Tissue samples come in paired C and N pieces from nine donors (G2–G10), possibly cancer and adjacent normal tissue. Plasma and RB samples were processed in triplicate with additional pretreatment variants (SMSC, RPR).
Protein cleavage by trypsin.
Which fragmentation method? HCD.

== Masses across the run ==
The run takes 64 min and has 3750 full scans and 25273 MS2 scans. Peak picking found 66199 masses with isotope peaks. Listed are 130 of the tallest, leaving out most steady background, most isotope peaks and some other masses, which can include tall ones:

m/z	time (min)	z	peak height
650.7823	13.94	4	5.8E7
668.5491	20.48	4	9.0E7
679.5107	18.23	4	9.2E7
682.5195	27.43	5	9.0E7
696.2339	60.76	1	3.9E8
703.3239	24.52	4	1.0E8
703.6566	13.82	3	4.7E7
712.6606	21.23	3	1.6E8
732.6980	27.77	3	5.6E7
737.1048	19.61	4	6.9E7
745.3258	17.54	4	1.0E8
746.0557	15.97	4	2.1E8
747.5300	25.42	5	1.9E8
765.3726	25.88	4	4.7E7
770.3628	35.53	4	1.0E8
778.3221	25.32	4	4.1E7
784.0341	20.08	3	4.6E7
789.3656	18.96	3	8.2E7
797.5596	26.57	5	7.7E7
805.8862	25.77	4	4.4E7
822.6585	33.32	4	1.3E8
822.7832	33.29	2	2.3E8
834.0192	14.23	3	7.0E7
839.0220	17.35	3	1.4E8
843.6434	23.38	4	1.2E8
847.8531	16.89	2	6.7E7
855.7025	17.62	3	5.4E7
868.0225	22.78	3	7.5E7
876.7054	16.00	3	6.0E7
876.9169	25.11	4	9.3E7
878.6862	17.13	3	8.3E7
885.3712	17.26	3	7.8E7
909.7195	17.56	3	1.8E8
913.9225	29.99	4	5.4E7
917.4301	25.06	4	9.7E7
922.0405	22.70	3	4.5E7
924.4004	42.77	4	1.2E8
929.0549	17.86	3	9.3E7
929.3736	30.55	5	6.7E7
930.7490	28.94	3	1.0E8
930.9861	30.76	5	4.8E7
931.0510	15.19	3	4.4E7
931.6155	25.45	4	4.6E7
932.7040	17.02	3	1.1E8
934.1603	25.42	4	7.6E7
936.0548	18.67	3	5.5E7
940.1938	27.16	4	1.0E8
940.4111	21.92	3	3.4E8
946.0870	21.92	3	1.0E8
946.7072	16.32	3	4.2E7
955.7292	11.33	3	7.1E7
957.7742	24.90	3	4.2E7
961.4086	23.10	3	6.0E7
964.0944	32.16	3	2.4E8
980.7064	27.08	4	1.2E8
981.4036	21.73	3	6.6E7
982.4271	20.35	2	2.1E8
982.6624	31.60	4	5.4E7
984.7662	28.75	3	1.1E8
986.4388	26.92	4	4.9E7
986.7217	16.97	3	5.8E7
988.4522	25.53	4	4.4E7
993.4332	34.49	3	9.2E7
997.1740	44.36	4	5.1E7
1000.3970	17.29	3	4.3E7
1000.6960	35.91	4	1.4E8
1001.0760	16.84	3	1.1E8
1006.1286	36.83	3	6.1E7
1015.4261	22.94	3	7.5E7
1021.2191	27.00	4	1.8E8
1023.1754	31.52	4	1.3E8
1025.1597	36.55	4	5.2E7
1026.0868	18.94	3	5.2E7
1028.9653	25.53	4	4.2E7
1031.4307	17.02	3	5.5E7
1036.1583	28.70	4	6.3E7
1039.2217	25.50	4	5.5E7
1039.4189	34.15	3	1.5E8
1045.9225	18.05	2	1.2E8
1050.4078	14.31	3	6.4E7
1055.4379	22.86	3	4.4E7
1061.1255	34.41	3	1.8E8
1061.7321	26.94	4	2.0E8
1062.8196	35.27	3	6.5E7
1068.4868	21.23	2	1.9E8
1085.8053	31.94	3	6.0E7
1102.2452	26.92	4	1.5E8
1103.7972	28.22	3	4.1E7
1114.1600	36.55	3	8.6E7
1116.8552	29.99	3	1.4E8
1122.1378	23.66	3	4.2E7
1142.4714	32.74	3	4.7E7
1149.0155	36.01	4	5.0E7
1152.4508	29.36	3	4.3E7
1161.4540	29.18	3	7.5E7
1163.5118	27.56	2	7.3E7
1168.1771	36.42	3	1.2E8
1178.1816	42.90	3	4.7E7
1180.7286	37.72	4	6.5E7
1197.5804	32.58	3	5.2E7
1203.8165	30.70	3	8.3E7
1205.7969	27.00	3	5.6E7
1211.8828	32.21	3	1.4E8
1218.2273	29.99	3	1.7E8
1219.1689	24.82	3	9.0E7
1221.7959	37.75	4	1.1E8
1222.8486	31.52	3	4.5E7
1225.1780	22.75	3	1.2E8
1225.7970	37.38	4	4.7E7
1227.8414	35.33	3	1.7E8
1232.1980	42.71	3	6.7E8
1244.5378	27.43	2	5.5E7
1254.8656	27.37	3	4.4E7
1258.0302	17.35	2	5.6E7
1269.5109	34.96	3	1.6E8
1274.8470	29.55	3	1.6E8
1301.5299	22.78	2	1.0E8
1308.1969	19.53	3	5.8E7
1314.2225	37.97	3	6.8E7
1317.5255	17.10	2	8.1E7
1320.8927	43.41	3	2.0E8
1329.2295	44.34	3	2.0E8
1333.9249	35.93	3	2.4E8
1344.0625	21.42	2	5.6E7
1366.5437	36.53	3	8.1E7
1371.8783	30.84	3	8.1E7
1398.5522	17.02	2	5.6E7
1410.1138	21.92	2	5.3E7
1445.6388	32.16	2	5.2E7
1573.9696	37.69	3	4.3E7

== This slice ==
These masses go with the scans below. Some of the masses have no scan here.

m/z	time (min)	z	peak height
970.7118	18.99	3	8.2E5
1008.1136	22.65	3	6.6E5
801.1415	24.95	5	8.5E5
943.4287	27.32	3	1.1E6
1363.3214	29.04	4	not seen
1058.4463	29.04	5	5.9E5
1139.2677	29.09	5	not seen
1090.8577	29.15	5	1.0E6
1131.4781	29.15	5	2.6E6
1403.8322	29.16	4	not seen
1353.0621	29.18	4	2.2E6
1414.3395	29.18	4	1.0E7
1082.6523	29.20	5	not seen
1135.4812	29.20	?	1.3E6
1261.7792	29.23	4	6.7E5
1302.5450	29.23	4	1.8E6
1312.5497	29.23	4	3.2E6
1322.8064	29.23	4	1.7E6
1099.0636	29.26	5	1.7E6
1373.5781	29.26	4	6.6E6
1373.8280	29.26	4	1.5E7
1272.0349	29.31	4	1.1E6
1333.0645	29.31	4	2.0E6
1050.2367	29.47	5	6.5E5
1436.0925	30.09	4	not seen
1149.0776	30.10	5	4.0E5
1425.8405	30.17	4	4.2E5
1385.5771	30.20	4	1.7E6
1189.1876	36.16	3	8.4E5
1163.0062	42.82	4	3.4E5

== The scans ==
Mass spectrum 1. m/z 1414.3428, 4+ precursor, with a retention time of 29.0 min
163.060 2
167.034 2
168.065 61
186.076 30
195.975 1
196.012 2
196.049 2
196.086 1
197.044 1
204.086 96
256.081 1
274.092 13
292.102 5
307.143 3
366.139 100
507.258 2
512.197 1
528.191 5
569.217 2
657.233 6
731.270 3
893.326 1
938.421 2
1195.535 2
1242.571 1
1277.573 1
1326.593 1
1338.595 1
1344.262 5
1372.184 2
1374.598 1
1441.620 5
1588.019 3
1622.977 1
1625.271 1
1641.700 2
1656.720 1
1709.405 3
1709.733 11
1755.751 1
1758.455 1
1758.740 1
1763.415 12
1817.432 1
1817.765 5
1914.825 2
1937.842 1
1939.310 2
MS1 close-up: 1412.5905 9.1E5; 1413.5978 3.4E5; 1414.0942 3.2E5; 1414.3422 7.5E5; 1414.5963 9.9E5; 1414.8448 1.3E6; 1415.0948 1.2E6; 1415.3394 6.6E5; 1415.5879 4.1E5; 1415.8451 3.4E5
Plausible peptides: unknown

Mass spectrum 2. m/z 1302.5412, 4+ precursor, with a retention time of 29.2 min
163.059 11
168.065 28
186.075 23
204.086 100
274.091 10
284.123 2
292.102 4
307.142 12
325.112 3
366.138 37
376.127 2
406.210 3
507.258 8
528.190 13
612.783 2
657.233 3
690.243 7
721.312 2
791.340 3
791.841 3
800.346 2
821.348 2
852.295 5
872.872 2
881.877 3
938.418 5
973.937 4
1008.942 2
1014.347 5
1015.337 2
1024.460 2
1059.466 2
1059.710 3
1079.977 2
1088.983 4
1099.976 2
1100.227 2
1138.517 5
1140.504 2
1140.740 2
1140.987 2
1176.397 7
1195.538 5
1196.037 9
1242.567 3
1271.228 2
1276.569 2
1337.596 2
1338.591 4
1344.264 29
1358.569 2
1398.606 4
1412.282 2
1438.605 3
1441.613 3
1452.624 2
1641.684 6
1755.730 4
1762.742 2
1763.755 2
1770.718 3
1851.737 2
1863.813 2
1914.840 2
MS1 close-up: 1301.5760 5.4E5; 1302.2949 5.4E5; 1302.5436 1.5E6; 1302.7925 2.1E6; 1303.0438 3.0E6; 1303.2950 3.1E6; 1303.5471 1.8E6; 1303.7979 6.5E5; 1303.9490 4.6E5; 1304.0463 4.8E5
Plausible peptides:
  C(cam)SQKPVTHC(cam)VEDGTYLATEVNPADTC(cam)C(cam)NITVC(cam)K, glycosylated (about 1378 Da of glycan, composition uncertain), taking the precursor as the M+1 isotope peak (90%)
Identified fragments: 307.142: y2; 406.210: y3; 507.258: y4; 1438.605: y12; 376.127: b3; 1441.613: b12; 721.312: b12++; 800.346: b14++; 1762.742: b15; 881.877: b15++; 938.418: b16++; 973.937: b17++; 1024.460: b18++; 1088.983: b19++; 1138.517: b20++; 1195.538: b21++; 1863.813: y16-H2O; 791.340: b14-H2O++; 872.872: b15-H2O++; 1079.977: b19-H2O++; 168.065: HexNAc-2H2O oxonium; 186.075: HexNAc-H2O oxonium; 204.086: HexNAc oxonium; 366.138: HexHexNAc oxonium; 528.190: Hex2HexNAc oxonium; 1276.569: Y0+++; 1344.264: Y1+++; 284.123: PAD internal; 791.841: b14-H2O++ 13C; 1196.037: b21++ 13C; 1763.755: b15 13C

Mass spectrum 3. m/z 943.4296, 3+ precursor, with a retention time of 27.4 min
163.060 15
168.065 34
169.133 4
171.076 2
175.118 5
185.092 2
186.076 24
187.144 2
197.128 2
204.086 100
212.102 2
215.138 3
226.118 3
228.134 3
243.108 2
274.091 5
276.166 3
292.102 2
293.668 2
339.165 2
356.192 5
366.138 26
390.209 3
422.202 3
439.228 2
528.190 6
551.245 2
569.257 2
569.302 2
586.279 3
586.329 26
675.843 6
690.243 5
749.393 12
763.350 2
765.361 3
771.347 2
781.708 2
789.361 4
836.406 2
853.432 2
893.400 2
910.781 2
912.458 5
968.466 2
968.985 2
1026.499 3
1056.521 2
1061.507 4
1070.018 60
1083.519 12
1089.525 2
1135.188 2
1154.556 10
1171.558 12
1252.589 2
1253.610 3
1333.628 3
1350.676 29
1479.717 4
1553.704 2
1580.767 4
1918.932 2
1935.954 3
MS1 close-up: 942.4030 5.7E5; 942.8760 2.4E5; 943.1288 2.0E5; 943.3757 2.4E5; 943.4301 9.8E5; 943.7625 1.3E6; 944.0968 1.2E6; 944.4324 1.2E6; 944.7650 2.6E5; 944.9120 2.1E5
Plausible peptides:
  LNQTEPVAGNYYPVNTR plus an N-glycan near 892 Da; its composition is open (90%)
Identified fragments: 175.118: y1; 276.166: y2; 390.209: y3; 586.329: y5; 293.668: y5++; 749.393: y6; 912.458: y7; 1026.499: y8; 1083.519: y9; 1154.556: y10; 1350.676: y12; 675.843: y12++; 1479.717: y13; 1580.767: y14; 228.134: b2; 356.192: b3; 586.279: b5; 853.432: b8; 569.302: y5-NH3; 339.165: b3-NH3; 439.228: b4-H2O; 569.257: b5-NH3; 836.406: b8-NH3; 168.065: HexNAc-2H2O oxonium; 186.076: HexNAc-H2O oxonium; 204.086: HexNAc oxonium; 366.138: HexHexNAc oxonium; 528.190: Hex2HexNAc oxonium; 1070.018: Y1++; 1171.558: Y2++; 1252.589: Y3++; 1935.954: Y0; 169.133: PV-CO internal; 197.128: PV internal; 243.108: NQ internal

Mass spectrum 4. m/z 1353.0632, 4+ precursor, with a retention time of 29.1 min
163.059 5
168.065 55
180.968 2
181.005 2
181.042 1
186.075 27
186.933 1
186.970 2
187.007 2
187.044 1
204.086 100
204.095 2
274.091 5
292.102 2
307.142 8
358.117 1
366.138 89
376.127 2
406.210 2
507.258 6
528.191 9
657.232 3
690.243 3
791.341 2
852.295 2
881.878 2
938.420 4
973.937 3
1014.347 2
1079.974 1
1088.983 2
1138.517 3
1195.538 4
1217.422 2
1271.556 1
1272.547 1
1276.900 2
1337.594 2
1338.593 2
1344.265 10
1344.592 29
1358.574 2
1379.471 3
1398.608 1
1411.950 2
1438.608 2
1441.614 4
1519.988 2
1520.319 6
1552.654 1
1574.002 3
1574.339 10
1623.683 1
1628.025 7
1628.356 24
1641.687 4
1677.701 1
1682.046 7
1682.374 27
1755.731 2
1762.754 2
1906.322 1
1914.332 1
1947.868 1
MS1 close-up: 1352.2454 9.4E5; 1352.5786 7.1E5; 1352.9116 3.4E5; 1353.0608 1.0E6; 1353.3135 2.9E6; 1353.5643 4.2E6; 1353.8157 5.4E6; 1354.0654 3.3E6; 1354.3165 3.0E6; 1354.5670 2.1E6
Plausible peptides:
  C(cam)SQKPVTHC(cam)VEDGTYLATEVNPADTC(cam)C(cam)NITVC(cam)K plus an N-glycan near 1582 Da; its composition is open (90%)
Identified fragments: 307.142: y2; 406.210: y3; 507.258: y4; 1438.608: y12; 1552.654: y13; 376.127: b3; 1441.614: b12; 1762.754: b15; 881.878: b15++; 938.420: b16++; 973.937: b17++; 1088.983: b19++; 1138.517: b20++; 1195.538: b21++; 358.117: b3-H2O; 791.341: b14-H2O++; 1079.974: b19-H2O++; 168.065: HexNAc-2H2O oxonium; 186.075: HexNAc-H2O oxonium; 204.086: HexNAc oxonium; 366.138: HexHexNAc oxonium; 528.191: Hex2HexNAc oxonium; 1344.265: Y1+++; 1411.950: Y2+++; 1519.988: Y4+++; 1574.002: Y5+++; 1914.332: Y0++; 1344.592: Y1+++ 13C; 1520.319: Y4+++ 13C; 1574.339: Y5+++ 13C

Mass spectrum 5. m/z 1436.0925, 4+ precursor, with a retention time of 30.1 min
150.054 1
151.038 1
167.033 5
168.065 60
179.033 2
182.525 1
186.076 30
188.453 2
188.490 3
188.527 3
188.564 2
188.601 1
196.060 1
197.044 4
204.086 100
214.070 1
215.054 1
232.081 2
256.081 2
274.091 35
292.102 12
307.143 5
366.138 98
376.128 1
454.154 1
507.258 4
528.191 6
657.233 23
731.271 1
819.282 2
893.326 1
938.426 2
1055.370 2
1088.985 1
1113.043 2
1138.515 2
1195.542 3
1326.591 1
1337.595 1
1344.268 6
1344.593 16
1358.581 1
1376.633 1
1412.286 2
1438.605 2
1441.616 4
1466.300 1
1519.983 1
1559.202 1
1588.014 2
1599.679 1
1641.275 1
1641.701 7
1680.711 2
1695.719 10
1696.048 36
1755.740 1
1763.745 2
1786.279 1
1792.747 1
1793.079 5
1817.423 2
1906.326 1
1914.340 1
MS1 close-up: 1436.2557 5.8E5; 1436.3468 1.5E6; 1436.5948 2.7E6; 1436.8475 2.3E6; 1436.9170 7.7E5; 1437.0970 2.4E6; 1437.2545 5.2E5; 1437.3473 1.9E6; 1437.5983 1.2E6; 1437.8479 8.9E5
Plausible peptides:
  C(cam)SQKPVTHC(cam)VEDGTYLATEVNPADTC(cam)C(cam)N(HexNAc4Hex5NeuAc1)ITVC(cam)K (90%)
Identified fragments: 307.143: y2; 507.258: y4; 1438.605: y12; 376.128: b3; 1326.591: b11; 1441.616: b12; 1599.679: b14; 938.426: b16++; 1088.985: b19++; 1138.515: b20++; 1195.542: b21++; 1763.745: y15-NH3; 168.065: HexNAc-2H2O oxonium; 186.076: HexNAc-H2O oxonium; 204.086: HexNAc oxonium; 274.091: NeuAc-H2O oxonium; 292.102: NeuAc oxonium; 366.138: HexHexNAc oxonium; 528.191: Hex2HexNAc oxonium; 657.233: HexHexNAcNeuAc oxonium; 1344.268: Y1+++; 1519.983: Y4+++; 1914.340: Y0++; 1344.593: Y1+++ 13C

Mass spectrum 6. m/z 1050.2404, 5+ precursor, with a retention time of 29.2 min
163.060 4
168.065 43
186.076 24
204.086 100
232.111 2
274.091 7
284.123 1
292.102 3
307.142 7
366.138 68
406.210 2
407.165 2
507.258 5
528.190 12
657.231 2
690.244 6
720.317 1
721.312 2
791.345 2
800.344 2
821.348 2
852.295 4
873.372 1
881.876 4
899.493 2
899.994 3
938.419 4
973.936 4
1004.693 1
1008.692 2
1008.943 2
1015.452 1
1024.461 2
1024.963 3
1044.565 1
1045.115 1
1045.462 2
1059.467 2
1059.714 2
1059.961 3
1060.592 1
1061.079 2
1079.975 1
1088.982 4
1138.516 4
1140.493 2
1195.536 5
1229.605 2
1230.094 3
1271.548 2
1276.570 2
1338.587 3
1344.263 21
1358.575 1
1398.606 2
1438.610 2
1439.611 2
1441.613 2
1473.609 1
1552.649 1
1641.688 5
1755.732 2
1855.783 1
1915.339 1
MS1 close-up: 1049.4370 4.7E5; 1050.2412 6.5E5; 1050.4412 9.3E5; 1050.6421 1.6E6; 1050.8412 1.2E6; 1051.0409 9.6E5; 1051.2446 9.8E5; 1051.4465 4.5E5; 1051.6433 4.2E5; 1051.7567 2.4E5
Plausible peptides:
  C(cam)SQKPVTHC(cam)VEDGTYLATEVNPADTC(cam)C(cam)NITVC(cam)K with an N-glycan of about 1419 Da, composition not settled (90%)
Identified fragments: 307.142: y2; 406.210: y3; 507.258: y4; 1438.610: y12; 1552.649: y13; 1441.613: b12; 721.312: b12++; 800.344: b14++; 881.876: b15++; 938.419: b16++; 973.936: b17++; 1024.461: b18++; 1088.982: b19++; 1138.516: b20++; 1195.536: b21++; 1024.963: y18-NH3++; 791.345: b14-H2O++; 1015.452: b18-H2O++; 1079.975: b19-H2O++; 168.065: HexNAc-2H2O oxonium; 186.076: HexNAc-H2O oxonium; 204.086: HexNAc oxonium; 366.138: HexHexNAc oxonium; 528.190: Hex2HexNAc oxonium; 1276.570: Y0+++; 1344.263: Y1+++; 284.123: PAD internal; 1439.611: y12 13C

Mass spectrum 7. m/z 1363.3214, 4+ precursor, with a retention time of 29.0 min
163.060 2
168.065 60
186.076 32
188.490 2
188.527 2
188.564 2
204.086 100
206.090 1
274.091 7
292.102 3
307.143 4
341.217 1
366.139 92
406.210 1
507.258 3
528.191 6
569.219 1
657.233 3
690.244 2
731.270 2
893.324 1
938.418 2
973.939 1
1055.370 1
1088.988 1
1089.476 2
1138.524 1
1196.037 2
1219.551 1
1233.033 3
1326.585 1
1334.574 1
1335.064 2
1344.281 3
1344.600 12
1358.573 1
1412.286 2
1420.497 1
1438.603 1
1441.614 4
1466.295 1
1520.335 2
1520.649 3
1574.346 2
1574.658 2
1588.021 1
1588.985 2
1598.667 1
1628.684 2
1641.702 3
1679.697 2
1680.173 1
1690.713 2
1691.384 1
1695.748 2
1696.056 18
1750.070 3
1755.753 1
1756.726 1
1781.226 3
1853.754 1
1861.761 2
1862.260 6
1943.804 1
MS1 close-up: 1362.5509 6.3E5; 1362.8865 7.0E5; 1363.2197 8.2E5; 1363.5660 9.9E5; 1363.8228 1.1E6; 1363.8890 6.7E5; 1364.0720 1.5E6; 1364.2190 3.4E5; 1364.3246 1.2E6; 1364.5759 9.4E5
Plausible peptides: unknown

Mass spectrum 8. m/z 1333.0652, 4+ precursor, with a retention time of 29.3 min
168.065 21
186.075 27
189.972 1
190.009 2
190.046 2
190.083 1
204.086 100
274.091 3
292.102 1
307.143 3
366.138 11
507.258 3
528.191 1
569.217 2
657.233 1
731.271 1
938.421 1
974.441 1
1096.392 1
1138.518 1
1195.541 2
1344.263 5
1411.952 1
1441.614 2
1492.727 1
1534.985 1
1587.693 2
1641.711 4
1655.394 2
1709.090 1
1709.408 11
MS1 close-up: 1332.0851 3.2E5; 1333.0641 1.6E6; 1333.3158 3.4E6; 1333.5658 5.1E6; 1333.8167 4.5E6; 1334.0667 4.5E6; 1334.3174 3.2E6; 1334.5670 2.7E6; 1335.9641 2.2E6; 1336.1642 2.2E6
Plausible peptides: no reliable match

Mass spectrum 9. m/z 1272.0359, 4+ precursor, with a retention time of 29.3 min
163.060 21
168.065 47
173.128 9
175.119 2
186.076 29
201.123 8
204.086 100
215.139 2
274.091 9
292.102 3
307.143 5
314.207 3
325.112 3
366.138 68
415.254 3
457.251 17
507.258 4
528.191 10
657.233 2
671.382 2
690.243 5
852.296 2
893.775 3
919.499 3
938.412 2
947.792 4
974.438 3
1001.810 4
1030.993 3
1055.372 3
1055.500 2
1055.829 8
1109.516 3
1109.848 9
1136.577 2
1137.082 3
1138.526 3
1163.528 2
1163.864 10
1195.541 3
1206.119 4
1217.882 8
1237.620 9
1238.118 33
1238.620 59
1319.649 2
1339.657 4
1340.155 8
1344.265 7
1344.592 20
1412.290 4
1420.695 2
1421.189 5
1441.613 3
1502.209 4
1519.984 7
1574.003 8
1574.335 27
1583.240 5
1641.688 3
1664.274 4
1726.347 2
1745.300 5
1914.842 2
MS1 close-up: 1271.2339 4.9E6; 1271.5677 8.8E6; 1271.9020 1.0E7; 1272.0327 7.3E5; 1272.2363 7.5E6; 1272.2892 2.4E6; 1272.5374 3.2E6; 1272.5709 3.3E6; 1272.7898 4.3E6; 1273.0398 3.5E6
Plausible peptides: unassigned

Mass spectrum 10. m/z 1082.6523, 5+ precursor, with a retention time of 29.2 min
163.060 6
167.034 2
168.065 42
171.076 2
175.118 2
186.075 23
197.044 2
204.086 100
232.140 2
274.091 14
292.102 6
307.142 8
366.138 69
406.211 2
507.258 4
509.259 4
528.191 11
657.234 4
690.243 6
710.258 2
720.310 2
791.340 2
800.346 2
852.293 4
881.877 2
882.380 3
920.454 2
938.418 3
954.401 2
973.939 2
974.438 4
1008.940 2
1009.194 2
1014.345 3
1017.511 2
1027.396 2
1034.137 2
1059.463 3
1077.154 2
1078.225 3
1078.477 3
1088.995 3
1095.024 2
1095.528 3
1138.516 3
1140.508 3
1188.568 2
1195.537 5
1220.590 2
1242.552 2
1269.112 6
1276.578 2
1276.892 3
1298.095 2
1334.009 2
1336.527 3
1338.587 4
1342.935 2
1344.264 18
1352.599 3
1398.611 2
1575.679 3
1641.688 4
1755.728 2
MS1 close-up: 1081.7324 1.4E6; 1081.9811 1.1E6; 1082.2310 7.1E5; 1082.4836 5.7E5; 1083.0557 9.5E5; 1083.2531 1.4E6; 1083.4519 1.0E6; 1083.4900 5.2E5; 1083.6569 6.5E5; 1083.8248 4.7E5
Plausible peptides: unidentified

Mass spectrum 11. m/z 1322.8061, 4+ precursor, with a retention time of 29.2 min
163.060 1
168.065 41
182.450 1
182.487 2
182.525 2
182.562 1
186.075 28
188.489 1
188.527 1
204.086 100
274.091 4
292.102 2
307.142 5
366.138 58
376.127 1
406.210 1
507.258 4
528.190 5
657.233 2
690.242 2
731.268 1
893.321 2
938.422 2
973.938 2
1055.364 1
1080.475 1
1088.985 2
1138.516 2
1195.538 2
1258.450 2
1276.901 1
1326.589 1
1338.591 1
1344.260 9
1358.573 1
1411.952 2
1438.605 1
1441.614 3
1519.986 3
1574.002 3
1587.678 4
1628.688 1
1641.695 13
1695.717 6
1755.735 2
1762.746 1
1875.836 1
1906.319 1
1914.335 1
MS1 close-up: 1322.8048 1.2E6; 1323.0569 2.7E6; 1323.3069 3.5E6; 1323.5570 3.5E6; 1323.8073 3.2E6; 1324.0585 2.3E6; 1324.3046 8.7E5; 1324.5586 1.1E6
Plausible peptides:
  C(cam)SQKPVTHC(cam)VEDGTYLATEVNPADTC(cam)C(cam)NITVC(cam)K, glycosylated (about 1461 Da of glycan, composition uncertain) (90%)
Identified fragments: 307.142: y2; 406.210: y3; 507.258: y4; 1438.605: y12; 376.127: b3; 1326.589: b11; 1441.614: b12; 1762.746: b15; 1875.836: b16; 938.422: b16++; 973.938: b17++; 1088.985: b19++; 1138.516: b20++; 1195.538: b21++; 1080.475: b9-H2O; 168.065: HexNAc-2H2O oxonium; 186.075: HexNAc-H2O oxonium; 204.086: HexNAc oxonium; 366.138: HexHexNAc oxonium; 528.190: Hex2HexNAc oxonium; 1344.260: Y1+++; 1411.952: Y2+++; 1519.986: Y4+++; 1574.002: Y5+++; 1914.335: Y0++

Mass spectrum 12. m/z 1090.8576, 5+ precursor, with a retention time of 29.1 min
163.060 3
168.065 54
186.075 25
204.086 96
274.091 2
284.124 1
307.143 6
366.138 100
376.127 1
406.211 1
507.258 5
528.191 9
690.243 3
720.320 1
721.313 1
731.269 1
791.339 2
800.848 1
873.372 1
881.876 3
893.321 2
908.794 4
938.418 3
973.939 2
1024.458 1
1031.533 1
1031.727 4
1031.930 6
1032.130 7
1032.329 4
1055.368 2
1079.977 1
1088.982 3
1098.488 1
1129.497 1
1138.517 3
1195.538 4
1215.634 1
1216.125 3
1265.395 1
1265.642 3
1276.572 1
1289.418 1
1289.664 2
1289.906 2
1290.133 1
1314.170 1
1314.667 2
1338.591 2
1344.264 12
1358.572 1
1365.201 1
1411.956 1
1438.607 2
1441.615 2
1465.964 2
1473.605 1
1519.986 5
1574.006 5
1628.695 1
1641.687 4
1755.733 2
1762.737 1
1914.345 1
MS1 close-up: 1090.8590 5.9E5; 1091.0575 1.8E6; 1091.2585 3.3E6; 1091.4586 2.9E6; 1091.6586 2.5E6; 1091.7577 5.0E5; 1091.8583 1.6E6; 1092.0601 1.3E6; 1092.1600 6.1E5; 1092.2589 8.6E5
Plausible peptides:
  C(cam)SQKPVTHC(cam)VEDGTYLATEVNPADTC(cam)C(cam)N(HexNAc4Hex5)ITVC(cam)K (90%)
Identified fragments: 307.143: y2; 406.211: y3; 507.258: y4; 1438.607: y12; 376.127: b3; 1098.488: b9; 1441.615: b12; 721.313: b12++; 1762.737: b15; 881.876: b15++; 938.418: b16++; 973.939: b17++; 1024.458: b18++; 1088.982: b19++; 1138.517: b20++; 1195.538: b21++; 791.339: b14-H2O++; 873.372: b15-NH3++; 1079.977: b19-H2O++; 168.065: HexNAc-2H2O oxonium; 186.075: HexNAc-H2O oxonium; 204.086: HexNAc oxonium; 366.138: HexHexNAc oxonium; 528.191: Hex2HexNAc oxonium; 1276.572: Y0+++; 1344.264: Y1+++; 1411.956: Y2+++; 1465.964: Y3+++; 1519.986: Y4+++; 1574.006: Y5+++; 1914.345: Y0++; 284.124: PAD internal

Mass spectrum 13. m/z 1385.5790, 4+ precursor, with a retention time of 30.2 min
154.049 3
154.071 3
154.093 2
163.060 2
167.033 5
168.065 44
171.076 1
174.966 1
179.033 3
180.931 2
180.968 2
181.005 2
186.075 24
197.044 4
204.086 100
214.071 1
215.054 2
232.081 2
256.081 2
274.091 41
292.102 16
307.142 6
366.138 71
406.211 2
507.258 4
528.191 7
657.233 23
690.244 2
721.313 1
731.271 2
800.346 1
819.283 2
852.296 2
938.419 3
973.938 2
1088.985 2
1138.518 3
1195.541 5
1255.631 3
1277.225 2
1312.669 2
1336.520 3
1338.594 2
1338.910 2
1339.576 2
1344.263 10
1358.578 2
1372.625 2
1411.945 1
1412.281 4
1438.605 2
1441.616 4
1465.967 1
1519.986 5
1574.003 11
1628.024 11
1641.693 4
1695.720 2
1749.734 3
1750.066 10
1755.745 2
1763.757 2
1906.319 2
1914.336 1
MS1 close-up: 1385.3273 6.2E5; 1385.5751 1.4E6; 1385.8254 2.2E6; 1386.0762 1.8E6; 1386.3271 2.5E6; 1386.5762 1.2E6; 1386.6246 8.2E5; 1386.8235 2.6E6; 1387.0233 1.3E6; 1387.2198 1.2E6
Plausible peptides:
  C(cam)SQKPVTHC(cam)VEDGTYLATEVNPADTC(cam)C(cam)N(HexNAc3Hex5NeuAc1)ITVC(cam)K selected as M+1 (90%)
Identified fragments: 307.142: y2; 406.211: y3; 507.258: y4; 1438.605: y12; 1441.616: b12; 721.313: b12++; 800.346: b14++; 938.419: b16++; 973.938: b17++; 1088.985: b19++; 1138.518: b20++; 1195.541: b21++; 168.065: HexNAc-2H2O oxonium; 186.075: HexNAc-H2O oxonium; 204.086: HexNAc oxonium; 274.091: NeuAc-H2O oxonium; 292.102: NeuAc oxonium; 366.138: HexHexNAc oxonium; 528.191: Hex2HexNAc oxonium; 657.233: HexHexNAcNeuAc oxonium; 1344.263: Y1+++; 1411.945: Y2+++; 1465.967: Y3+++; 1519.986: Y4+++; 1574.003: Y5+++; 1914.336: Y0++; 1412.281: Y2+++ 13C

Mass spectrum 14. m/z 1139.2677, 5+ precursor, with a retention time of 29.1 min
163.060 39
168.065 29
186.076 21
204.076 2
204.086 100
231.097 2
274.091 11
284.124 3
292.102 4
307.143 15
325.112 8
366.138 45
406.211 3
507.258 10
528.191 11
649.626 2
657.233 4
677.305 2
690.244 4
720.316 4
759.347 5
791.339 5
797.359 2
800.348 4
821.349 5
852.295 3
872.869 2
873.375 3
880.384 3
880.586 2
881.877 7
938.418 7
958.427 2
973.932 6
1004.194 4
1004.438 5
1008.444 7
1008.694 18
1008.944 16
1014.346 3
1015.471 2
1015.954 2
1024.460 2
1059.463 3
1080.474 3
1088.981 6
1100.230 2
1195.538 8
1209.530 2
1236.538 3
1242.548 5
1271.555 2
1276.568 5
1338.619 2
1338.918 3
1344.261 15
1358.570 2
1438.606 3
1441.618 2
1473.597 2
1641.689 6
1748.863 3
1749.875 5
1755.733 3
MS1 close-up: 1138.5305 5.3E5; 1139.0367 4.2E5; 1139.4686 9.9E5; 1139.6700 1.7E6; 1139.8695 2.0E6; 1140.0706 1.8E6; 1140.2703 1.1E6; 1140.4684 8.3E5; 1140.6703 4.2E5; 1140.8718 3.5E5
Plausible peptides:
  C(cam)SQKPVTHC(cam)VEDGTYLATEVNPADTC(cam)C(cam)NITVC(cam)K plus an N-glycan near 1865 Da; its composition is open (90%)
Identified fragments: 307.143: y2; 406.211: y3; 507.258: y4; 1438.606: y12; 1441.618: b12; 800.348: b14++; 881.877: b15++; 938.418: b16++; 973.932: b17++; 649.626: b17+++; 1024.460: b18++; 1088.981: b19++; 759.347: b20+++; 1195.538: b21++; 797.359: b21+++; 1242.548: y22-H2O++; 1080.474: b9-H2O; 791.339: b14-H2O++; 872.869: b15-H2O++; 1015.954: b18-NH3++; 168.065: HexNAc-2H2O oxonium; 186.076: HexNAc-H2O oxonium; 204.086: HexNAc oxonium; 366.138: HexHexNAc oxonium; 528.191: Hex2HexNAc oxonium; 1008.444: Y1++++; 1276.568: Y0+++; 1344.261: Y1+++; 231.097: TE internal; 284.124: PAD internal; 873.375: b15-H2O++ 13C; 1008.694: Y1++++ 13C; 1008.944: Y1++++ 13C2

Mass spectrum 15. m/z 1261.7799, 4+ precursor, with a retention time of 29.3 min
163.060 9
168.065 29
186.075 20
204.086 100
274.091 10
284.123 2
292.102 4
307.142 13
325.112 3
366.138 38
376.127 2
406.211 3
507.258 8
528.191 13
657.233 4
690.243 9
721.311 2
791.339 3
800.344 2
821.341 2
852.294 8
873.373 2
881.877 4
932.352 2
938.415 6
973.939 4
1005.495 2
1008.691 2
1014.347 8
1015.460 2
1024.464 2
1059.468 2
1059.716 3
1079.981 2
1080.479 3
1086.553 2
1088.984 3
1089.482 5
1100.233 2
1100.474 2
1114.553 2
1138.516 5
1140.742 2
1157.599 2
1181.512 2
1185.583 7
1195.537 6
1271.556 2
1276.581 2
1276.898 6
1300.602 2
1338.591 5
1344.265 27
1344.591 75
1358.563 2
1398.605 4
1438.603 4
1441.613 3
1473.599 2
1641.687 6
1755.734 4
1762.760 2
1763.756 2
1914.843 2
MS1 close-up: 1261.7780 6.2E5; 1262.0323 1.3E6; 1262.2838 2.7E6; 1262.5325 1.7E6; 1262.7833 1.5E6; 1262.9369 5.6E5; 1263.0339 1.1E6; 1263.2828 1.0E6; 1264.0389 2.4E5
Plausible peptides: no reliable match

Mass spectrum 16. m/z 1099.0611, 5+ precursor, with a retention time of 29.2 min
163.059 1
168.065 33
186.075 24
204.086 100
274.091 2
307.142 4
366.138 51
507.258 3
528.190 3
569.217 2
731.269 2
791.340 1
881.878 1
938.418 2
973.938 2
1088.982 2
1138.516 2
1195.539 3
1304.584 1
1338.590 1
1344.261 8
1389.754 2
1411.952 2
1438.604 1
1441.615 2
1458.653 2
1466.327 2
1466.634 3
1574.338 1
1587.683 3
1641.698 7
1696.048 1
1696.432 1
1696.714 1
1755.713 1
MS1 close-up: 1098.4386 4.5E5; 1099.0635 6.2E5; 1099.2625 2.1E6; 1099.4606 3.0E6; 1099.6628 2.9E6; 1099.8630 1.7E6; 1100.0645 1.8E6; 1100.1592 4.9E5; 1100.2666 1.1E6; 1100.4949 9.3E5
Plausible peptides:
  C(cam)SQKPVTHC(cam)VEDGTYLATEVNPADTC(cam)C(cam)N(HexNAc5Hex4)ITVC(cam)K (90%)
Identified fragments: 307.142: y2; 507.258: y4; 1438.604: y12; 1441.615: b12; 881.878: b15++; 938.418: b16++; 973.938: b17++; 1088.982: b19++; 1138.516: b20++; 1195.539: b21++; 791.340: b14-H2O++; 168.065: HexNAc-2H2O oxonium; 186.075: HexNAc-H2O oxonium; 204.086: HexNAc oxonium; 366.138: HexHexNAc oxonium; 528.190: Hex2HexNAc oxonium; 1344.261: Y1+++; 1411.952: Y2+++

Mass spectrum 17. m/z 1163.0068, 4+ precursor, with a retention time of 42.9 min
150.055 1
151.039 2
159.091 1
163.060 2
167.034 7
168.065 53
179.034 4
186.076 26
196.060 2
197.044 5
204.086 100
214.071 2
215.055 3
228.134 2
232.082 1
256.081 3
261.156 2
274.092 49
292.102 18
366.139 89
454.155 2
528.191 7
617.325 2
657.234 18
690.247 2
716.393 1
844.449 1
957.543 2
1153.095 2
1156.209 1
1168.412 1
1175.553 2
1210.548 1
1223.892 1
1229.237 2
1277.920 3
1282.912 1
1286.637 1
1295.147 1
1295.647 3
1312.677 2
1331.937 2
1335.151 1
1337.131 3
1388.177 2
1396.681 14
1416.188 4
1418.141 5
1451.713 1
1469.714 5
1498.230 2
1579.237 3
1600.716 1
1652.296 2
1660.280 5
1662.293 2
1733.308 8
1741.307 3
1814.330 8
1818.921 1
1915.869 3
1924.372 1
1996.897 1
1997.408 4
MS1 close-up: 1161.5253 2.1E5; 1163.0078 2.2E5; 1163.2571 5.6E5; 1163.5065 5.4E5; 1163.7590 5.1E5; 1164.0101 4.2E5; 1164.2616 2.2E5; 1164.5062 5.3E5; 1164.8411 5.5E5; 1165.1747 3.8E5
Plausible peptides:
  LN(HexNAc4Hex5Fuc1NeuAc1)WTAADNAYEHFVIQVQEVNK (90%)
Identified fragments: 261.156: y2; 617.325: y5; 716.393: y6; 844.449: y7; 957.543: y8; 228.134: b2; 168.065: HexNAc-2H2O oxonium; 186.076: HexNAc-H2O oxonium; 204.086: HexNAc oxonium; 274.092: NeuAc-H2O oxonium; 292.102: NeuAc oxonium; 366.139: HexHexNAc oxonium; 528.191: Hex2HexNAc oxonium; 657.234: HexHexNAcNeuAc oxonium; 1295.147: Y0++; 1396.681: Y1++; 1469.714: Y1+Fuc++; 1498.230: Y2++; 1579.237: Y3++; 1660.280: Y4++; 1741.307: Y5++; 159.091: imm W; 1295.647: Y0++ 13C

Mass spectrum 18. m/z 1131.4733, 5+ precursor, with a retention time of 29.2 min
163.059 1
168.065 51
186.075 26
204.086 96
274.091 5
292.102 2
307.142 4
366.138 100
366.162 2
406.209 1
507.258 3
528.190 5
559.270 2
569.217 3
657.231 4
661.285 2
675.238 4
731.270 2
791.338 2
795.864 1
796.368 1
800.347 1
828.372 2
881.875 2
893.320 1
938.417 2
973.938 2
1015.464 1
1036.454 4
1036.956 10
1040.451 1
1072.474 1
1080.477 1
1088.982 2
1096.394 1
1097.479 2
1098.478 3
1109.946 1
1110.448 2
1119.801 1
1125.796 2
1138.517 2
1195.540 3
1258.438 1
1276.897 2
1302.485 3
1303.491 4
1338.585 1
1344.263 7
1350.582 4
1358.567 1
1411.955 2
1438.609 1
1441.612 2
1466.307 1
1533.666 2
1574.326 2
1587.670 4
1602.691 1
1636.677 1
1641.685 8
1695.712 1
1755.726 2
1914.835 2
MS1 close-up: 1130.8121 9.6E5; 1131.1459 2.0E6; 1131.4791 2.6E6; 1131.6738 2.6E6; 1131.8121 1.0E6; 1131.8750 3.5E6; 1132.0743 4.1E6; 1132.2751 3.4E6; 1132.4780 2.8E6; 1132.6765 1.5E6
Plausible peptides:
  C(cam)SQKPVTHC(cam)VEDGTYLATEVNPADTC(cam)C(cam)NITVC(cam)K with an N-glycan of about 1826 Da, composition not settled (90%)
Identified fragments: 307.142: y2; 406.209: y3; 507.258: y4; 1438.609: y12; 1098.478: b9; 1441.612: b12; 800.347: b14++; 881.875: b15++; 938.417: b16++; 973.938: b17++; 1088.982: b19++; 1138.517: b20++; 1195.540: b21++; 1080.477: b9-H2O; 791.338: b14-H2O++; 1015.464: b18-H2O++; 168.065: HexNAc-2H2O oxonium; 186.075: HexNAc-H2O oxonium; 204.086: HexNAc oxonium; 366.138: HexHexNAc oxonium; 528.190: Hex2HexNAc oxonium; 1344.263: Y1+++; 1411.955: Y2+++

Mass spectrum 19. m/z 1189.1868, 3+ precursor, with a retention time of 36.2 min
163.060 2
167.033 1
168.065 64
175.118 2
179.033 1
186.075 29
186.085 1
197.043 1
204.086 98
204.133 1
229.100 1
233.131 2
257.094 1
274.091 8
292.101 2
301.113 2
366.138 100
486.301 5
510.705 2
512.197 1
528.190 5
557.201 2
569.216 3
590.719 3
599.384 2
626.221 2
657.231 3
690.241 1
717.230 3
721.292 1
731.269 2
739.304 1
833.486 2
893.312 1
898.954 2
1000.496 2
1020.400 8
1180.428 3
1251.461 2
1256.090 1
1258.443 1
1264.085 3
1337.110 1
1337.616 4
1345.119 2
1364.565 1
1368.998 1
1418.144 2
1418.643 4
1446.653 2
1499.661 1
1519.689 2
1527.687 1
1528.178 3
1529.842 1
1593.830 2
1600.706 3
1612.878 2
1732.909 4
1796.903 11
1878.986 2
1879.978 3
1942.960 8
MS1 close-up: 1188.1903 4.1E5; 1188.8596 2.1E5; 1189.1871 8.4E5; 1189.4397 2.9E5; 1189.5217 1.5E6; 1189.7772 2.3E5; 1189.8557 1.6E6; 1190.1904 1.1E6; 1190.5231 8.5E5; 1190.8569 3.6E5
Plausible peptides:
  M(ox)IENGSLSFLPTLR, glycosylated (about 1972 Da of glycan, composition uncertain) (90%)
Identified fragments: 175.118: y1; 486.301: y4; 599.384: y5; 833.486: y7; 233.131: a2; 168.065: HexNAc-2H2O oxonium; 186.075: HexNAc-H2O oxonium; 204.086: HexNAc oxonium; 366.138: HexHexNAc oxonium; 512.197: HexHexNAcFuc oxonium; 528.190: Hex2HexNAc oxonium; 898.954: Y1++; 1000.496: Y2++; 1593.830: Y0; 1796.903: Y1; 1942.960: Y1+Fuc; 301.113: ENG internal

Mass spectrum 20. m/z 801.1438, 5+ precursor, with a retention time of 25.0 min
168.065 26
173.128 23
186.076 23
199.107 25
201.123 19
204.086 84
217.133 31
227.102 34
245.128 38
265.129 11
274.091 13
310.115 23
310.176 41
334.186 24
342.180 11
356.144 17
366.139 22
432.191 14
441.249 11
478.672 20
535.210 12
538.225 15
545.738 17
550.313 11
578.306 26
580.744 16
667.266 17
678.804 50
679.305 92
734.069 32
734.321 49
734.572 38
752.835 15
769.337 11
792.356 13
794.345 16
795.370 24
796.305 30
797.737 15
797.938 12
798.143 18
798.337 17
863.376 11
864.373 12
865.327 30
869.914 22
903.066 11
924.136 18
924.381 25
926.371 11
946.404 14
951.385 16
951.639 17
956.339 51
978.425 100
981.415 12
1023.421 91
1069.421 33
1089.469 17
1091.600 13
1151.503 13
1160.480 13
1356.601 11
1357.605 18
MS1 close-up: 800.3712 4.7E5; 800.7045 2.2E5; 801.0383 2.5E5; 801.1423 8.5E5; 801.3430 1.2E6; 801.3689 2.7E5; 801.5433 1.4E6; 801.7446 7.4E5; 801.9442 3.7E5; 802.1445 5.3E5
Plausible peptides:
  GDHLDEEC(cam)LPEEGC(cam)ATVKPSEHSC(cam)ITGSHTDQDYK (90%)
Identified fragments: 310.176: y2; 769.337: y6; 1151.503: y10; 981.415: y17++; 903.066: y24+++; 978.425: y26+++; 310.115: b3; 538.225: b5; 667.266: b6; 796.305: b7; 956.339: b8; 478.672: b8++; 1069.421: b9; 535.210: b9++; 924.381: y16-NH3++; 797.737: precursor-NH3^5; 356.144: PEE internal; 432.191: C(cam)ATV internal; 797.938: precursor-NH3^5 13C; 798.143: precursor-NH3^5 13C2; 798.337: precursor-NH3^5 13C3

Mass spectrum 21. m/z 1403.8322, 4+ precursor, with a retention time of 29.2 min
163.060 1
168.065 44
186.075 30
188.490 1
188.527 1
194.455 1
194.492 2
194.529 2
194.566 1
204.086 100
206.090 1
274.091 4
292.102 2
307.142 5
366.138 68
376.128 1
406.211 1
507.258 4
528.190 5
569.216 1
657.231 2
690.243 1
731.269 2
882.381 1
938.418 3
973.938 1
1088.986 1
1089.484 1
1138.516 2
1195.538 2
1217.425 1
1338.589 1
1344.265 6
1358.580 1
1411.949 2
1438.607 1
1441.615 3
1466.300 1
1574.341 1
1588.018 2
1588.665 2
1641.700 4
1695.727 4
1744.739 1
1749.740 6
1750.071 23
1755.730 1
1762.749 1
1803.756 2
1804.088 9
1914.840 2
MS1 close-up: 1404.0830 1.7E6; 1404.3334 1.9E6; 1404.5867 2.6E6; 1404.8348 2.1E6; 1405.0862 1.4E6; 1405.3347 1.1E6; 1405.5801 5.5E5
Plausible peptides:
  C(cam)SQKPVTHC(cam)VEDGTYLATEVNPADTC(cam)C(cam)NITVC(cam)K with an N-glycan of about 1785 Da, composition not settled (90%)
Identified fragments: 307.142: y2; 406.211: y3; 507.258: y4; 1438.607: y12; 376.128: b3; 1441.615: b12; 1762.749: b15; 938.418: b16++; 973.938: b17++; 1088.986: b19++; 1138.516: b20++; 1195.538: b21++; 1744.739: b15-H2O; 168.065: HexNAc-2H2O oxonium; 186.075: HexNAc-H2O oxonium; 204.086: HexNAc oxonium; 366.138: HexHexNAc oxonium; 528.190: Hex2HexNAc oxonium; 1344.265: Y1+++; 1411.949: Y2+++; 1089.484: b19++ 13C

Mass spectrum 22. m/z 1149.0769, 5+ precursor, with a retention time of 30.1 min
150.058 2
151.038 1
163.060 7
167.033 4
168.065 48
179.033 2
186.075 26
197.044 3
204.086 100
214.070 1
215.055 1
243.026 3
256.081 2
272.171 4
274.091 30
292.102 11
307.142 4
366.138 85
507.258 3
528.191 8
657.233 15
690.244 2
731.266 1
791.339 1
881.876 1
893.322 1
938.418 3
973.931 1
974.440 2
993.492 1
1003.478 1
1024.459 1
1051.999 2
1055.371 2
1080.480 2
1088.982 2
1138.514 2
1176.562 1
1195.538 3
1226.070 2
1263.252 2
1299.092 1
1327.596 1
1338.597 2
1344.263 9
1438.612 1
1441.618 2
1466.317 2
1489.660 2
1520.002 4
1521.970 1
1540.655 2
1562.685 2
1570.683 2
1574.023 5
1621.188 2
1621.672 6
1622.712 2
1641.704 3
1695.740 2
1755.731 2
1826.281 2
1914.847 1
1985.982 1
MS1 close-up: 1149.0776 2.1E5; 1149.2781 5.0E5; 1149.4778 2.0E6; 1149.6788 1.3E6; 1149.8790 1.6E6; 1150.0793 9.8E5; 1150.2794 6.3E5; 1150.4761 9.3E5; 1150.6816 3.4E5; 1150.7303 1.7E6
Plausible peptides: none found

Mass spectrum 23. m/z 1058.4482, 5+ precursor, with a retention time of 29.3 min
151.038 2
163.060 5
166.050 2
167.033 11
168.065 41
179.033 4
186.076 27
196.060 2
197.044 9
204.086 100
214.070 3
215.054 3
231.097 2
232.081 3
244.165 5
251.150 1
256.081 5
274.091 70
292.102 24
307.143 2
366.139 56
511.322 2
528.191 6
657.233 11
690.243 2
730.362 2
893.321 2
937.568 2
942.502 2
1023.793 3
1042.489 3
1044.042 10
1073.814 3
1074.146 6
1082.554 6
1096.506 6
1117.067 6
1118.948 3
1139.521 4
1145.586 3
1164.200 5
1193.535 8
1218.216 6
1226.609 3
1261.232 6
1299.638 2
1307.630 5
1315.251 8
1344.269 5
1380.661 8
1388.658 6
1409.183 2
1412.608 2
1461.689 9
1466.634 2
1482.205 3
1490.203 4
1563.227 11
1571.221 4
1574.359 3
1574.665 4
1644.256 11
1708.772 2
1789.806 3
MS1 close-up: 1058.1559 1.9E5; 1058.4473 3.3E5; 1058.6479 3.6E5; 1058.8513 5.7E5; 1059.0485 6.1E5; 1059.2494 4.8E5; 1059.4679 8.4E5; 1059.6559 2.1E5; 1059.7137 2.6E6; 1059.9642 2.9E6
Plausible peptides: unknown

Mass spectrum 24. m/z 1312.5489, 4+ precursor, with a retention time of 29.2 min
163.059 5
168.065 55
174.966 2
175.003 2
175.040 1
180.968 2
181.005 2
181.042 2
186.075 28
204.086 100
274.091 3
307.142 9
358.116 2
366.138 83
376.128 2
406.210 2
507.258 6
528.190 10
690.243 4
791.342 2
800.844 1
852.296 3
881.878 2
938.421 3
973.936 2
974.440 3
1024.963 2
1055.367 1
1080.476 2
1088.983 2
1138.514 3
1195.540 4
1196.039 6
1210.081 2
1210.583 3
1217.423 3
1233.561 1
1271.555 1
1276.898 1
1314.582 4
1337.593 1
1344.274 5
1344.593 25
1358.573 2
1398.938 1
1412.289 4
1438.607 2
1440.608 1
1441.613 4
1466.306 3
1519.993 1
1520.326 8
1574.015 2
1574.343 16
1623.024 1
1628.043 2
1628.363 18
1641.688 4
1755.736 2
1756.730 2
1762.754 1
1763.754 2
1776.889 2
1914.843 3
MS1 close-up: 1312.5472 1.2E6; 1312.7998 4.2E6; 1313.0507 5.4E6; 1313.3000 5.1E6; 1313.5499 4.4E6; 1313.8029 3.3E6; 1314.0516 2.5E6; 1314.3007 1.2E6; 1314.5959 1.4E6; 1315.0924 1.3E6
Plausible peptides: unknown

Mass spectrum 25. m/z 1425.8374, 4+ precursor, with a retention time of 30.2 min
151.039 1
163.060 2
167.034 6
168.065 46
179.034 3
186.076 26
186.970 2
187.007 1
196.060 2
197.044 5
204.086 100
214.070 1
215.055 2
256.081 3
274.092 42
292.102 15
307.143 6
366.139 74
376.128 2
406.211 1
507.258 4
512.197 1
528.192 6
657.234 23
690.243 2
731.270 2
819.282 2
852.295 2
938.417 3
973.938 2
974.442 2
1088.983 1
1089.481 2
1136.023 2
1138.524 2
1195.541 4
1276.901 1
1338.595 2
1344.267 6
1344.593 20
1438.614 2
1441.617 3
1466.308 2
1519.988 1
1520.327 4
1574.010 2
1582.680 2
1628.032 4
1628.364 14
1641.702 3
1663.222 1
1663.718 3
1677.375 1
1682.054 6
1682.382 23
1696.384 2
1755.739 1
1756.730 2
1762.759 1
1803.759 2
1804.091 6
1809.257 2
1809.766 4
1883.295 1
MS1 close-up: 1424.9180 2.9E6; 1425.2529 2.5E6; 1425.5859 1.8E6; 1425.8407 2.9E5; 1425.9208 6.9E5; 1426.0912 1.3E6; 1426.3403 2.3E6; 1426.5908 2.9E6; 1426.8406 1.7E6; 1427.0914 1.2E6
Plausible peptides:
  C(cam)SQKPVTHC(cam)VEDGTYLATEVNPADTC(cam)C(cam)NITVC(cam)K plus an N-glycan near 1873 Da; its composition is open (90%)
Identified fragments: 307.143: y2; 406.211: y3; 507.258: y4; 1438.614: y12; 376.128: b3; 1441.617: b12; 1762.759: b15; 938.417: b16++; 973.938: b17++; 1088.983: b19++; 1138.524: b20++; 1195.541: b21++; 168.065: HexNAc-2H2O oxonium; 186.076: HexNAc-H2O oxonium; 204.086: HexNAc oxonium; 274.092: NeuAc-H2O oxonium; 292.102: NeuAc oxonium; 366.139: HexHexNAc oxonium; 528.192: Hex2HexNAc oxonium; 657.234: HexHexNAcNeuAc oxonium; 1344.267: Y1+++; 1519.988: Y4+++; 1574.010: Y5+++; 974.442: b17++ 13C; 1089.481: b19++ 13C; 1344.593: Y1+++ 13C; 1520.327: Y4+++ 13C

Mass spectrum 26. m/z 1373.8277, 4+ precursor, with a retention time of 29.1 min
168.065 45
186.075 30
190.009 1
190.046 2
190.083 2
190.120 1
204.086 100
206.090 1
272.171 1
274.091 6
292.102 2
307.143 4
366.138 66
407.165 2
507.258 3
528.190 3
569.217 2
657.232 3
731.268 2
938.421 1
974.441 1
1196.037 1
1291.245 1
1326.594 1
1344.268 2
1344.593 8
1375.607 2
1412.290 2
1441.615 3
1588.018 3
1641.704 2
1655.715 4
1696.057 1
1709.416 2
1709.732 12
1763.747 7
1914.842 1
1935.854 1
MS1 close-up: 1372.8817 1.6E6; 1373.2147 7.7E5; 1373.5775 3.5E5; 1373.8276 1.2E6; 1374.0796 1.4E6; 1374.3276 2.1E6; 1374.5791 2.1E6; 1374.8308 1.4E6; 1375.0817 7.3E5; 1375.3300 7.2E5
Plausible peptides: no reliable match

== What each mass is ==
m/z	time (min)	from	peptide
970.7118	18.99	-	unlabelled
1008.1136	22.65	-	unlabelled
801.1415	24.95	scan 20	GDHLDEEC(cam)LPEEGC(cam)ATVKPSEHSC(cam)ITGSHTDQDYK
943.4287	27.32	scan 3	LNQTEPVAGNYYPVNTR, glycosylated (about 892 Da of glycan, composition uncertain)
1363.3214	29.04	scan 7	unlabelled
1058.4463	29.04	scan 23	unlabelled
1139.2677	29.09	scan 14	C(cam)SQKPVTHC(cam)VEDGTYLATEVNPADTC(cam)C(cam)NITVC(cam)K, glycosylated (about 1865 Da of glycan, composition uncertain)
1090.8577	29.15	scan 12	C(cam)SQKPVTHC(cam)VEDGTYLATEVNPADTC(cam)C(cam)N(HexNAc4Hex5)ITVC(cam)K
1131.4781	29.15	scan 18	C(cam)SQKPVTHC(cam)VEDGTYLATEVNPADTC(cam)C(cam)NITVC(cam)K carrying about 1826 Da of N-glycan of unsettled composition
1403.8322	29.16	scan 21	C(cam)SQKPVTHC(cam)VEDGTYLATEVNPADTC(cam)C(cam)NITVC(cam)K plus an N-glycan near 1785 Da; its composition is open
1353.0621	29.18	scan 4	C(cam)SQKPVTHC(cam)VEDGTYLATEVNPADTC(cam)C(cam)NITVC(cam)K plus an N-glycan near 1582 Da; its composition is open
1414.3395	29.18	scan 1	unlabelled
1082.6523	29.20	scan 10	unlabelled
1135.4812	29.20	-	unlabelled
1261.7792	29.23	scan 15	unlabelled
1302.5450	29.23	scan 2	C(cam)SQKPVTHC(cam)VEDGTYLATEVNPADTC(cam)C(cam)NITVC(cam)K plus an N-glycan near 1378 Da; its composition is open, taking the precursor as the M+1 isotope peak
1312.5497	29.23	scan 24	unlabelled
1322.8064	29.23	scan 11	C(cam)SQKPVTHC(cam)VEDGTYLATEVNPADTC(cam)C(cam)NITVC(cam)K carrying about 1461 Da of N-glycan of unsettled composition
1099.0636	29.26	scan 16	C(cam)SQKPVTHC(cam)VEDGTYLATEVNPADTC(cam)C(cam)N(HexNAc5Hex4)ITVC(cam)K
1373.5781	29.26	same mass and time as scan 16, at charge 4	C(cam)SQKPVTHC(cam)VEDGTYLATEVNPADTC(cam)C(cam)N(HexNAc5Hex4)ITVC(cam)K
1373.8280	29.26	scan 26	unlabelled
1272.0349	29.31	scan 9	unlabelled
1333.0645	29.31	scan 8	unlabelled
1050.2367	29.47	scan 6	C(cam)SQKPVTHC(cam)VEDGTYLATEVNPADTC(cam)C(cam)NITVC(cam)K carrying about 1419 Da of N-glycan of unsettled composition
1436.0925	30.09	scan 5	C(cam)SQKPVTHC(cam)VEDGTYLATEVNPADTC(cam)C(cam)N(HexNAc4Hex5NeuAc1)ITVC(cam)K
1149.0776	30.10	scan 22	unlabelled
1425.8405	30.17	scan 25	C(cam)SQKPVTHC(cam)VEDGTYLATEVNPADTC(cam)C(cam)NITVC(cam)K with an N-glycan of about 1873 Da, composition not settled
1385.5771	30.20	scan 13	C(cam)SQKPVTHC(cam)VEDGTYLATEVNPADTC(cam)C(cam)N(HexNAc3Hex5NeuAc1)ITVC(cam)K selected as M+1
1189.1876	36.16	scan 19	M(ox)IENGSLSFLPTLR plus an N-glycan near 1972 Da; its composition is open
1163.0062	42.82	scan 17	LN(HexNAc4Hex5Fuc1NeuAc1)WTAADNAYEHFVIQVQEVNK